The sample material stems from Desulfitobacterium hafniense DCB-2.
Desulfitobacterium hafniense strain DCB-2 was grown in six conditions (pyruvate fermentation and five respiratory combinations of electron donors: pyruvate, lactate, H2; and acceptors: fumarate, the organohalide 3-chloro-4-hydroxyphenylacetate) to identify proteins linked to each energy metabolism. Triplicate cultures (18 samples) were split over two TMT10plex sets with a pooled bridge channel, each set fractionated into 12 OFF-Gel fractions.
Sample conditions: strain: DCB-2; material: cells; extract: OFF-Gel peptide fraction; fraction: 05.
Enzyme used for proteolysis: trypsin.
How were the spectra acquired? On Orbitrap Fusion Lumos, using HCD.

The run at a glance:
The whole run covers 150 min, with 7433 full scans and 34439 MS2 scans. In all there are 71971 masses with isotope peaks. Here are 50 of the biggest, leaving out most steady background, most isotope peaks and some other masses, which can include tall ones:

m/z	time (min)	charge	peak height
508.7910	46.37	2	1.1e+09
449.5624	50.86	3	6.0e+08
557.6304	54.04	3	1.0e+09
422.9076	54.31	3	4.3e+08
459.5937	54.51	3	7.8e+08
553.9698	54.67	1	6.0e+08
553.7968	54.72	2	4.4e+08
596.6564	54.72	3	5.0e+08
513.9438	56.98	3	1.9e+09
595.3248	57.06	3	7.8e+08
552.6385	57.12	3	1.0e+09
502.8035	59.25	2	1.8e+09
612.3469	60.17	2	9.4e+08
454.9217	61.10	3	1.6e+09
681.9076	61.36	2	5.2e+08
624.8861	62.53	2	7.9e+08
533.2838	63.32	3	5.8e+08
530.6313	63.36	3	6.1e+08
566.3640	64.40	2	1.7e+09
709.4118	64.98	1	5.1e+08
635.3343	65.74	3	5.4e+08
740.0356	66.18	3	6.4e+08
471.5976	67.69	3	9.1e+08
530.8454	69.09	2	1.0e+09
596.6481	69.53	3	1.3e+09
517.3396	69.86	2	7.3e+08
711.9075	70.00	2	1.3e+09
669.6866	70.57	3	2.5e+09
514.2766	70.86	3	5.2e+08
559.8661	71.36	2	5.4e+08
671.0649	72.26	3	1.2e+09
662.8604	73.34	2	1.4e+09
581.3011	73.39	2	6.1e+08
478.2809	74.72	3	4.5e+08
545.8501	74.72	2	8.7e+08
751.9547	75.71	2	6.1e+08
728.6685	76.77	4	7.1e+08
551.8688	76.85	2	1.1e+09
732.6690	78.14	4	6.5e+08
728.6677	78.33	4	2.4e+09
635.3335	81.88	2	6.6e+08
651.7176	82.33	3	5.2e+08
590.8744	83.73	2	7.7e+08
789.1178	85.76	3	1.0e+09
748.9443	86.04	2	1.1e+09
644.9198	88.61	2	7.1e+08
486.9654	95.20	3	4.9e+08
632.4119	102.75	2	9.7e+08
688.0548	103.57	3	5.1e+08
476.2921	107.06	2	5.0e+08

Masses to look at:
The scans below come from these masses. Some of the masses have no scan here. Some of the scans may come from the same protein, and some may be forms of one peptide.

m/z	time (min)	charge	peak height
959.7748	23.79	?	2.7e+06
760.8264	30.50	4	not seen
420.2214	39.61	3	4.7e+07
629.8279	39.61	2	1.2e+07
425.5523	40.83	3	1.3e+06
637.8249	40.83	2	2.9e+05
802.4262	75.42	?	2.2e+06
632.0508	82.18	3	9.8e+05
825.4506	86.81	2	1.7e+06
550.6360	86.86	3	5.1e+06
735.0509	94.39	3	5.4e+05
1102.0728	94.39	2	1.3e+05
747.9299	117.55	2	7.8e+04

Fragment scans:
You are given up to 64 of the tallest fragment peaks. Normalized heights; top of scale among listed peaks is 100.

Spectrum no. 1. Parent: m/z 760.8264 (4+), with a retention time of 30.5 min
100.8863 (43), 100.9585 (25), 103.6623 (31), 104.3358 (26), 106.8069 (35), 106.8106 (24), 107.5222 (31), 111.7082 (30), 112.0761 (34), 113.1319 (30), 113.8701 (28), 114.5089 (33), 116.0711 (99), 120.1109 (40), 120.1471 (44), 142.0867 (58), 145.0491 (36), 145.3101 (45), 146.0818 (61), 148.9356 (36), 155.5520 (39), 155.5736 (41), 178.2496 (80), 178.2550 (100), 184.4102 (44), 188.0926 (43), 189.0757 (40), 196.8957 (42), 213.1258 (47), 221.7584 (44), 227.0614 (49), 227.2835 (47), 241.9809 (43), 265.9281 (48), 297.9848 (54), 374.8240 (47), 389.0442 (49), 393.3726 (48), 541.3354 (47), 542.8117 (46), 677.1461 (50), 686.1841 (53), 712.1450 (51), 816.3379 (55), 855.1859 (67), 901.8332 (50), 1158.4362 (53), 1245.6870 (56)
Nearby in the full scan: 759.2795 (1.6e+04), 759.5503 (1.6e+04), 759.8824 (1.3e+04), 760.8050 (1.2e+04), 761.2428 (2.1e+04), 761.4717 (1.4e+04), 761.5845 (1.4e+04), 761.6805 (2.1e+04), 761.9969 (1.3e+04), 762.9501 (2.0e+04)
Peak identities: no assignments
Match: unknown

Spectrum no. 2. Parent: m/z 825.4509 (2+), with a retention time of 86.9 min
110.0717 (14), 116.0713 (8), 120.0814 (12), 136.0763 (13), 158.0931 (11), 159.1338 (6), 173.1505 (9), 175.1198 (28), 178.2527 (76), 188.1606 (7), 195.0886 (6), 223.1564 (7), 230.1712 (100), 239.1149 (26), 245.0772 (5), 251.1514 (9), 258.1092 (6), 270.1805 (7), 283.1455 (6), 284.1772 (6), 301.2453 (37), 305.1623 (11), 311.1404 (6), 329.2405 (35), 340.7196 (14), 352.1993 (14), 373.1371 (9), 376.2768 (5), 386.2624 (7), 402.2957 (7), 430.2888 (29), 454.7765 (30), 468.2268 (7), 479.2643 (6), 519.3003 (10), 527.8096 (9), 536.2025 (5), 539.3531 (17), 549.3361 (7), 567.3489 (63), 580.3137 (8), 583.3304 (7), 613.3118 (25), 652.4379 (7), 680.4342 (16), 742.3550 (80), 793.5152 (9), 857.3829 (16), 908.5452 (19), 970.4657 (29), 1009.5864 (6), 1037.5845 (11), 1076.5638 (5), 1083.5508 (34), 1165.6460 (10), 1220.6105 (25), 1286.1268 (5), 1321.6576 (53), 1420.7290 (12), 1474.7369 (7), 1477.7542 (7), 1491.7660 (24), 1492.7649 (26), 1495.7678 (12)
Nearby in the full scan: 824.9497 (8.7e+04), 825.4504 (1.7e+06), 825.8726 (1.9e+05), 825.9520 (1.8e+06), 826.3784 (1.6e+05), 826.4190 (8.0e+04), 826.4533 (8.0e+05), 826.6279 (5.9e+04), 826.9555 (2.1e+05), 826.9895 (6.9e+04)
Peak identities:
175.1198 y1 +R
613.3118 y4 +QYF
742.3550 y5 +E
857.3829 y6 +D
970.4657 y7 +L
1083.5508 y8 +I
1220.6105 y9 +H
1321.6576 y10 +T
329.2405 b1 +(tmt)-V
430.2888 b2 +T
567.3489 b3 +H
680.4342 b4 +I
793.5152 b5 +L
908.5452 b6 +D
454.7765 b6^2
1037.5845 b7 +E
519.3003 b7^2
1165.6460 b8 +Q
583.3304 b8^2
158.0931 y1-NH3
305.1623 y2-NH3
468.2268 y3-NH3
549.3361 b3-H2O
301.2453 a1
402.2957 a2
539.3531 a3
652.4379 a4
1009.5864 a7
223.1564 HI-CO internal
239.1149 TH internal
245.0772 DE internal
251.1514 HI internal
258.1092 EQ internal
283.1455 YF-CO internal
311.1404 YF internal
352.1993 THI internal
373.1371 DEQ internal
479.2643 HILD internal
536.2025 DEQY internal
110.0717 imm H
120.0814 imm F
136.0763 imm Y
230.1712 whole tag
Match: (tmt)-VTHILDEQYFR 0.99
From: Putative pyruvate, phosphate dikinase regulatory protein (Dhaf_4252, B8FUI8) (or a close relative)

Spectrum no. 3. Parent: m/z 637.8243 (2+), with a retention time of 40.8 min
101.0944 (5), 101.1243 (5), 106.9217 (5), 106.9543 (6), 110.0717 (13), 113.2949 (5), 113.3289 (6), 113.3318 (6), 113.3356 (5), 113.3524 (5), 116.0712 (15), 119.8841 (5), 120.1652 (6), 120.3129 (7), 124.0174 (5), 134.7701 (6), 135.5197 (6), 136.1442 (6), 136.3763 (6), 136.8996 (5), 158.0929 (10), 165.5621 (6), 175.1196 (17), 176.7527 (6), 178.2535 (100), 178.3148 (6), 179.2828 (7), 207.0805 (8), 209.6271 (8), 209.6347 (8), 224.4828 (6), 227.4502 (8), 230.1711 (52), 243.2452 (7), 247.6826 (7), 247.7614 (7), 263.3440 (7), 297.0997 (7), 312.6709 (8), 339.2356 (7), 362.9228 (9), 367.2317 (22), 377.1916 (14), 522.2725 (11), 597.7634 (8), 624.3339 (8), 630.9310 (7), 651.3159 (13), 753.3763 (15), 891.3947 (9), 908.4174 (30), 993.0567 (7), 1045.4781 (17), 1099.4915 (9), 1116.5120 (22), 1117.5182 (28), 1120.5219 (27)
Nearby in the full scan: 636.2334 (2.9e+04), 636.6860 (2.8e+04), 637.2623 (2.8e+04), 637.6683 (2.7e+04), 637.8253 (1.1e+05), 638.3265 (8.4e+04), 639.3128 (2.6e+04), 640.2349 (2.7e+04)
Peak identities:
175.1196 y1 +R
522.2725 y4 +IM(diox)A
651.3159 y5 +E
908.4174 y7 +QE
367.2317 b1 +(tmt)-H
624.3339 b3 +QE
753.3763 b4 +E
377.1916 b4^2
158.0929 y1-NH3
891.3947 y7-NH3
339.2356 a1
110.0717 imm H
230.1711 whole tag
Match: (tmt)-HQEEIM(diox)AR 0.85
From: 3-dehydroquinate synthase (aroB, B8FQ90)

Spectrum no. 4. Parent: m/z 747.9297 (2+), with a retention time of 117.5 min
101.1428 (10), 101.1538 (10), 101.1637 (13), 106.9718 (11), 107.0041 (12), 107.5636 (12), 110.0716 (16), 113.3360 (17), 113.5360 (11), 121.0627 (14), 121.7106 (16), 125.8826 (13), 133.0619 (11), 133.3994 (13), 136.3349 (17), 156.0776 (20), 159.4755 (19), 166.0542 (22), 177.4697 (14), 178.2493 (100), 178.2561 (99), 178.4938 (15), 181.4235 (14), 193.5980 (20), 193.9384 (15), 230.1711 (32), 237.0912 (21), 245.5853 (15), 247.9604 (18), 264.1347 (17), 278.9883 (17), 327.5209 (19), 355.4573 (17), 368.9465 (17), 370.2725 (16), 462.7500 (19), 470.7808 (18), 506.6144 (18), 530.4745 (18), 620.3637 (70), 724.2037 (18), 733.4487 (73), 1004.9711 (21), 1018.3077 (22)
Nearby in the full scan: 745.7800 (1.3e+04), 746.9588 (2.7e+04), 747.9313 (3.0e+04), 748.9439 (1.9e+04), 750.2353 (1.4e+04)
Peak identities:
166.0542 y1 +M(ox)
237.0912 y2 +A
620.3637 b3 +(tmt)-YVQ
733.4487 b4 +I
230.1711 whole tag
Match: (tmt)-YVQIPTTLLAM(ox) 0.35
From: 3-dehydroquinate synthase (aroB, B8FQ90), if the peptide is right

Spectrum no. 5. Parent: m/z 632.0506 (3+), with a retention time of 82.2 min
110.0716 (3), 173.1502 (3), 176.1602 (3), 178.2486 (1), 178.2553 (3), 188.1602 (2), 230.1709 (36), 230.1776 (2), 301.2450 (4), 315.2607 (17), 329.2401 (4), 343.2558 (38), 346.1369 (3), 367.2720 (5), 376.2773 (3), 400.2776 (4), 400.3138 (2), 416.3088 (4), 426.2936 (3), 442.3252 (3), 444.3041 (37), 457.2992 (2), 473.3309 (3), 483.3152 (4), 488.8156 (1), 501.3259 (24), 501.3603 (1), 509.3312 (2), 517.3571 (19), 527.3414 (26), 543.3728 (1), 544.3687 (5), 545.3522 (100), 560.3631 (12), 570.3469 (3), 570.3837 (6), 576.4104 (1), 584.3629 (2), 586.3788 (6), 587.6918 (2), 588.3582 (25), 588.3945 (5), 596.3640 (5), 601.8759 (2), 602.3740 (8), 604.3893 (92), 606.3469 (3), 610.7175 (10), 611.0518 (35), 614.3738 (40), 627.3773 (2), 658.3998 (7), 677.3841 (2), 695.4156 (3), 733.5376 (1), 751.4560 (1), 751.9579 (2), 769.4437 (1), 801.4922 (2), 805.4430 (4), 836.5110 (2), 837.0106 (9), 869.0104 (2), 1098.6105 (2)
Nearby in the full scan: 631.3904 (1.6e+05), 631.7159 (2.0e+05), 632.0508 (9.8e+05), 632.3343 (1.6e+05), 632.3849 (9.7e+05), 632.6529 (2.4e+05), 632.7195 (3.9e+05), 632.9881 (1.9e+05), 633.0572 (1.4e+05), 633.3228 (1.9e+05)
Peak identities:
376.2773 y1 +K(tmt)
733.5376 y2 +K(tmt)
367.2720 y2^2
488.8156 y5^2 +GAD
329.2401 b1 +(tmt)-V
442.3252 b2 +L
543.3728 b3 +T
658.3998 b4 +D
301.2450 a1
610.7175 parent-CH4SO^3
230.1709 whole tag
Match: (tmt)-VLTDLM(ox)GADK(tmt)K(tmt) 0.90
From: 3-dehydroquinate synthase (aroB, B8FQ90)

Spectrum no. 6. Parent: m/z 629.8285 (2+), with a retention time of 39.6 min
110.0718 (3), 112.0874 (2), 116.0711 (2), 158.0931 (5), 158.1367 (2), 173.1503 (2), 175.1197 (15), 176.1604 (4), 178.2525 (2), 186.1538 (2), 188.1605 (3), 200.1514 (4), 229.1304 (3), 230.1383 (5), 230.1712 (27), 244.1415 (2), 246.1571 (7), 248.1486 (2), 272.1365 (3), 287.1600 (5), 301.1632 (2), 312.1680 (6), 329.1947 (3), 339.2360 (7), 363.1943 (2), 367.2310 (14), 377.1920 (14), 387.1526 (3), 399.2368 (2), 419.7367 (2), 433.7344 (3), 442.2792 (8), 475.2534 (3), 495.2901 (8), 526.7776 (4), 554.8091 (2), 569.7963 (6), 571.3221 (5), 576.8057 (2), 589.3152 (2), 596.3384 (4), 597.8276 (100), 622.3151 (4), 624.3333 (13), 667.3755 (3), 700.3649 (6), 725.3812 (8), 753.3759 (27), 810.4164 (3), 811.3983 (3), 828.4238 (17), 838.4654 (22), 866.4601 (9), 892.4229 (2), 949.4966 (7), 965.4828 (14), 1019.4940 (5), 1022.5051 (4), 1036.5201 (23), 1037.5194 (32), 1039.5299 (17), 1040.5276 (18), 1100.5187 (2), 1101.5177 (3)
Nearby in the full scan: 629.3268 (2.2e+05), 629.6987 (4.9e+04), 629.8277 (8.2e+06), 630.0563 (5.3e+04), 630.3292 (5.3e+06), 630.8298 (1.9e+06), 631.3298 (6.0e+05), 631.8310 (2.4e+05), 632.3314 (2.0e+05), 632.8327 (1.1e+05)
Compared with scan 3, the neutral mass is about 15.99 Da lighter. The peaks in common include that scan's b1, b3, b4, b4^2 and y1. Moved by the same mass: scan 3's y7 to 892.4229.
Peak identities:
175.1197 y1 +R
246.1571 y2 +A
892.4229 y7
367.2310 b1 +(tmt)-H
495.2901 b2 +Q
624.3333 b3 +E
753.3759 b4 +E
377.1920 b4^2
866.4601 b5 +I
433.7344 b5^2
158.0931 y1-NH3
229.1304 y2-NH3
329.1947 y3-CH4SO
442.2792 y4-CH4SO
571.3221 y5-CH4SO
700.3649 y6-CH4SO
828.4238 y7-CH4SO
949.4966 b6-CH4SO
339.2360 a1
596.3384 a3
725.3812 a4
838.4654 a5
597.8276 parent-CH4SO^2
387.1526 QEE internal
110.0718 imm H
112.0874 imm R-NH3
230.1712 whole tag
Match: (tmt)-HQEEIM(ox)AR 0.99
From: 3-dehydroquinate synthase (aroB, B8FQ90)

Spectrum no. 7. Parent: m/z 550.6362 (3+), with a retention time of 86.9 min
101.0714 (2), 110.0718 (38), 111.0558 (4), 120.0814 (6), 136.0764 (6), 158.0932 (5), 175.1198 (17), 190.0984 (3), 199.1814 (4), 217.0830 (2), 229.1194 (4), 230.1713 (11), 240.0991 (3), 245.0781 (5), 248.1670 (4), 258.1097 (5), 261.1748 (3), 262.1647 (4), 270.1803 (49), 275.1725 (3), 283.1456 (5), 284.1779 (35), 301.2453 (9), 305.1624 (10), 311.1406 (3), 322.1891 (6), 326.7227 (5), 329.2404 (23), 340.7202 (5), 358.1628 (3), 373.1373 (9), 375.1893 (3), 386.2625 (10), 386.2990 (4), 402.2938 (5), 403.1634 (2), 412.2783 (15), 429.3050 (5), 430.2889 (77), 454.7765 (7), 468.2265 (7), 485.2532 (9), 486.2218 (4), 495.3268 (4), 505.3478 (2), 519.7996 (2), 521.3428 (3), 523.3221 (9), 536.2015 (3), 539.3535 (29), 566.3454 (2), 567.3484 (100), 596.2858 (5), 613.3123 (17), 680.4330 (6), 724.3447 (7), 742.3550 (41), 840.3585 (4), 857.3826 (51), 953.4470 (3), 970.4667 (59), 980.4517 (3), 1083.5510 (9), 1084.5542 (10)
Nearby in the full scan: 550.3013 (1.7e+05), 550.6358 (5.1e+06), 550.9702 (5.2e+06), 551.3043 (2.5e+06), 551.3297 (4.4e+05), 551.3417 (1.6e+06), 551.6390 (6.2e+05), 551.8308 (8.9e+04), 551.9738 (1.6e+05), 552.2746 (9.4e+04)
The same neutral mass as scan 2, in a different charge state and at about the same time. Shared peaks include scan 2's b4, b6^2, y1, y4, y5, y6, y7 and y8.
Peak identities:
175.1198 y1 +R
322.1891 y2 +F
485.2532 y3 +Y
613.3123 y4 +Q
742.3550 y5 +E
857.3826 y6 +D
970.4667 y7 +L
1083.5510 y8 +I
329.2404 b1 +(tmt)-V
430.2889 b2 +T
567.3484 b3 +H
284.1779 b3^2
680.4330 b4 +I
340.7202 b4^2
454.7765 b6^2 +LD
158.0932 y1-NH3
305.1624 y2-NH3
468.2265 y3-NH3
596.2858 y4-NH3
724.3447 y5-H2O
840.3585 y6-NH3
953.4470 y7-NH3
412.2783 b2-H2O
275.1725 b3-H2O^2
301.2453 a1
402.2938 a2
539.3535 a3
217.0830 DE-CO internal
229.1194 LD internal
240.0991 EQ-H2O internal
245.0781 DE internal
258.1097 EQ internal
283.1456 YF-CO internal
311.1406 YF internal
358.1628 LDE internal
373.1373 DEQ internal
486.2218 LDEQ internal
536.2015 DEQY internal
101.0714 imm Q
110.0718 imm H
120.0814 imm F
136.0764 imm Y
230.1713 whole tag
1084.5542 y8 isotope
Match: (tmt)-VTHILDEQYFR 0.99
From: Putative pyruvate, phosphate dikinase regulatory protein (Dhaf_4252, B8FUI8) (or a close relative)

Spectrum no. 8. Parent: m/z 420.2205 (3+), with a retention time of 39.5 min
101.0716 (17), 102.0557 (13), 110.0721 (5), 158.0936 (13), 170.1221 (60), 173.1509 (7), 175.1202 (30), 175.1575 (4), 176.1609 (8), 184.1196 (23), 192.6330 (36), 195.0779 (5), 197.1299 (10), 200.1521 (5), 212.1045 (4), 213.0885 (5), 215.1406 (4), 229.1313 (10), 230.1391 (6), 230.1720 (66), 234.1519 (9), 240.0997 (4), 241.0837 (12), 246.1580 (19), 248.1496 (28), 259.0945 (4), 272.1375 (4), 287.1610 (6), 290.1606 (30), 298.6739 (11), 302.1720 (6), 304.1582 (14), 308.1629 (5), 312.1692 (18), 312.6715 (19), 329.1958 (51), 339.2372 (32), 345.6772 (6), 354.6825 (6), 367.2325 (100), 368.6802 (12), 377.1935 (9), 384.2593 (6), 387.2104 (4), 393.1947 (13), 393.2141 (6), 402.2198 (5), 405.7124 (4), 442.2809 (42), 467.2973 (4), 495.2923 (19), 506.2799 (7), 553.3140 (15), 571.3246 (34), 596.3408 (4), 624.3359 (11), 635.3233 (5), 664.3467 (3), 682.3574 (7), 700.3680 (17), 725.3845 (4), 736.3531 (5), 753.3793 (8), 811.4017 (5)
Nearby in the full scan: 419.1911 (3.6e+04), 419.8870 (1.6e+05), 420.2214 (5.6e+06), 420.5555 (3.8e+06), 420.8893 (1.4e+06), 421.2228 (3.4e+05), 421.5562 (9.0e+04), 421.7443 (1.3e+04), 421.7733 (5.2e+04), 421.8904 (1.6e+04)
Same neutral mass as scan 6, at another charge and at about the same time. Recurring here: that scan's b1, b2, b3, b4, b4^2, y1 and y2.
Peak identities:
175.1202 y1 +R
246.1580 y2 +A
393.1947 y3 +M(ox)
506.2799 y4 +I
635.3233 y5 +E
367.2325 b1 +(tmt)-H
184.1196 b1^2
495.2923 b2 +Q
248.1496 b2^2
624.3359 b3 +E
312.6715 b3^2
753.3793 b4 +E
377.1935 b4^2
158.0936 y1-NH3
229.1313 y2-NH3
329.1958 y3-CH4SO
442.2809 y4-CH4SO
571.3246 y5-CH4SO
700.3680 y6-CH4SO
304.1582 b3-NH3^2
736.3531 b4-NH3
368.6802 b4-NH3^2
339.2372 a1
467.2973 a2
596.3408 a3
725.3845 a4
241.0837 EE-H2O internal
259.0945 EE internal
101.0716 imm Q
102.0557 imm E
110.0721 imm H
230.1720 whole tag
Match: (tmt)-HQEEIM(ox)AR 0.99
From: 3-dehydroquinate synthase (aroB, B8FQ90)

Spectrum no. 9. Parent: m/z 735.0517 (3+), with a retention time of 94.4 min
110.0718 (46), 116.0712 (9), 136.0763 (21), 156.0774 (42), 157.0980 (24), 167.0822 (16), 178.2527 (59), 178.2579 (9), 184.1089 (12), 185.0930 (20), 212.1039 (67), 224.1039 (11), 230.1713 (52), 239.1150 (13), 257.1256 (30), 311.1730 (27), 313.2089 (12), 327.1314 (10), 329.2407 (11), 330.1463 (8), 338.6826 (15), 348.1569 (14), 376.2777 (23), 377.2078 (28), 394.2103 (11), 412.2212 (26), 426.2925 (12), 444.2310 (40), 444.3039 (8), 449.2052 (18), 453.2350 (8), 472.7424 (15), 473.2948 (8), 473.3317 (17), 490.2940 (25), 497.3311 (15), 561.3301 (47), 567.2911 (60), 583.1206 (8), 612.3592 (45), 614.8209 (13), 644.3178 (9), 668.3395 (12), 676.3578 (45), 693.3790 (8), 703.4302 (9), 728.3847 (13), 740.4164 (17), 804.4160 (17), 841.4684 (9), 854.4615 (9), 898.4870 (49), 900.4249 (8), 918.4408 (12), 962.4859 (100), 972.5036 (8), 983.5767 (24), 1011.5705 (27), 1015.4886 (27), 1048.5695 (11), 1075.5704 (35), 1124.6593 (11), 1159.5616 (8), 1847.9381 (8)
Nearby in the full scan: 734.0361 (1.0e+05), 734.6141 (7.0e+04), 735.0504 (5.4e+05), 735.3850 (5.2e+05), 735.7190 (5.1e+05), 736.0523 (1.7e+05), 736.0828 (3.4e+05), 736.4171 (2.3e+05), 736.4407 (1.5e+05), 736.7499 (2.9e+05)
Peak identities:
156.0774 y1 +H
257.1256 y2 +T
567.2911 y5 +PNV
668.3395 y6 +T
918.4408 y8 +SY
1015.4886 y9 +P
377.2078 b1 +(tmt)-M(ox)
490.2940 b2 +L
561.3301 b3 +A
676.3578 b4 +D
804.4160 b5 +Q
962.4859 b7 +TG
1075.5704 b8 +L
1847.9381 b15
239.1150 y2-H2O
900.4249 y8-H2O
426.2925 b2-CH4SO
497.3311 b3-CH4SO
612.3592 b4-CH4SO
740.4164 b5-CH4SO
841.4684 b6-CH4SO
898.4870 b7-CH4SO
1011.5705 b8-CH4SO
1124.6593 b9-CH4SO
157.0980 PS-CO internal
167.0822 PS-H2O internal
184.1089 PN-CO internal
185.0930 PS internal
212.1039 PN internal
311.1730 PNV internal
330.1463 PSY-H2O internal
348.1569 PSY internal
412.2212 TPNV internal
449.2052 PSYT internal
110.0718 imm H
136.0763 imm Y
230.1713 whole tag
Match: (tmt)-M(ox)LADQTGLLPSYTPNVTH 0.99
From: Putative pyruvate, phosphate dikinase regulatory protein (Dhaf_4252, B8FUI8) (or a close relative)

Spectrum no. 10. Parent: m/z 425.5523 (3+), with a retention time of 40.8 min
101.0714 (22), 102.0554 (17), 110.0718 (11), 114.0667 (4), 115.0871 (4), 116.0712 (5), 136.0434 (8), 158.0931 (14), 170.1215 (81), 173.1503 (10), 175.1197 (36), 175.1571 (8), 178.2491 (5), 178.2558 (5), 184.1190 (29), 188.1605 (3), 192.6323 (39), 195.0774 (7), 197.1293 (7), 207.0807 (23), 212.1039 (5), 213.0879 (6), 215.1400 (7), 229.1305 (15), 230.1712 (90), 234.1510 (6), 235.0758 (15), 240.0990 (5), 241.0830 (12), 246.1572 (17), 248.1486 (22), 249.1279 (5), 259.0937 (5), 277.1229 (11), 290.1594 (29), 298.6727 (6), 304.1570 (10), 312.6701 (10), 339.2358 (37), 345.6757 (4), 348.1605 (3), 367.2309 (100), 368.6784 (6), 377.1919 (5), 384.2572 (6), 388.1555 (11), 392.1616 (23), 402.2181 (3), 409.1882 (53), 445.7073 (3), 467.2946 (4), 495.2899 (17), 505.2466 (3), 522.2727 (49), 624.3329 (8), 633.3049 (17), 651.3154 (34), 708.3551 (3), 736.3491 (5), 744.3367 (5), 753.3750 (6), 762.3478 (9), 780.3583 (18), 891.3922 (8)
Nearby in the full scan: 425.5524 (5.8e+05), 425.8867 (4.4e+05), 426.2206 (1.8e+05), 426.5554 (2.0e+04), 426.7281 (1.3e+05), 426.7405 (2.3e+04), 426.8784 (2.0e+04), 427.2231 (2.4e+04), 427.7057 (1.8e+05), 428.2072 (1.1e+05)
Same neutral mass as scan 3, in a different charge state and at about the same time. The peaks in common include scan 3's b1, b3, b4, b4^2, y1, y4 and y5.
Peak identities:
175.1197 y1 +R
246.1572 y2 +A
409.1882 y3 +M(diox)
522.2727 y4 +I
651.3154 y5 +E
780.3583 y6 +E
367.2309 b1 +(tmt)-H
184.1190 b1^2
495.2899 b2 +Q
248.1486 b2^2
624.3329 b3 +E
312.6701 b3^2
753.3750 b4 +E
377.1919 b4^2
158.0931 y1-NH3
229.1305 y2-NH3
392.1616 y3-NH3
505.2466 y4-NH3
633.3049 y5-H2O
762.3478 y6-H2O
891.3922 y7-NH3
445.7073 y7-H2O^2
304.1570 b3-NH3^2
736.3491 b4-NH3
368.6784 b4-NH3^2
339.2358 a1
467.2946 a2
207.0807 M(diox)A-CO internal
235.0758 M(diox)A internal
241.0830 EE-H2O internal
249.1279 IM(diox)-CO internal
259.0937 EE internal
277.1229 IM(diox) internal
348.1605 IM(diox)A internal
101.0714 imm Q
102.0554 imm E
110.0718 imm H
230.1712 whole tag
Match: (tmt)-HQEEIM(diox)AR 0.90
From: 3-dehydroquinate synthase (aroB, B8FQ90)

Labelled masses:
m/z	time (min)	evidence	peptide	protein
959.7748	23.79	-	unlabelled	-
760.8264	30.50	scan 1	unlabelled	-
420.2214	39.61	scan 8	(tmt)-HQEEIM(ox)AR	aroB
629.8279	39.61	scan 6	(tmt)-HQEEIM(ox)AR	aroB
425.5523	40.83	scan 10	(tmt)-HQEEIM(diox)AR	aroB
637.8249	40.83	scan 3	(tmt)-HQEEIM(diox)AR	aroB
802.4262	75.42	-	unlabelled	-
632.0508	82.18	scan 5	(tmt)-VLTDLM(ox)GADK(tmt)K(tmt)	aroB
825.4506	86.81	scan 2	(tmt)-VTHILDEQYFR	Dhaf_4252 (or a close relative)
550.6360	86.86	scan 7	(tmt)-VTHILDEQYFR	Dhaf_4252 (or a close relative)
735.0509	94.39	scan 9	(tmt)-M(ox)LADQTGLLPSYTPNVTH	Dhaf_4252 (or a close relative)
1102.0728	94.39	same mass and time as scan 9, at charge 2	(tmt)-M(ox)LADQTGLLPSYTPNVTH	Dhaf_4252 (or a close relative)
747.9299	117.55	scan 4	(tmt)-YVQIPTTLLAM(ox) (only a guess)	aroB, if the peptide is right

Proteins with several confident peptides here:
- Scans 2, 7 and 9: 2 peptides of Putative pyruvate, phosphate dikinase regulatory protein (Dhaf_4252, B8FUI8). These scans cover residues 97-122 of its 273 residues. Each could also come from a close relative.
- Scans 3, 5, 6, 8 and 10: 2 peptides of 3-dehydroquinate synthase (aroB, B8FQ90). These scans cover residues 203-210 and 313-323 of its 360 residues. Scan 4 may belong here too.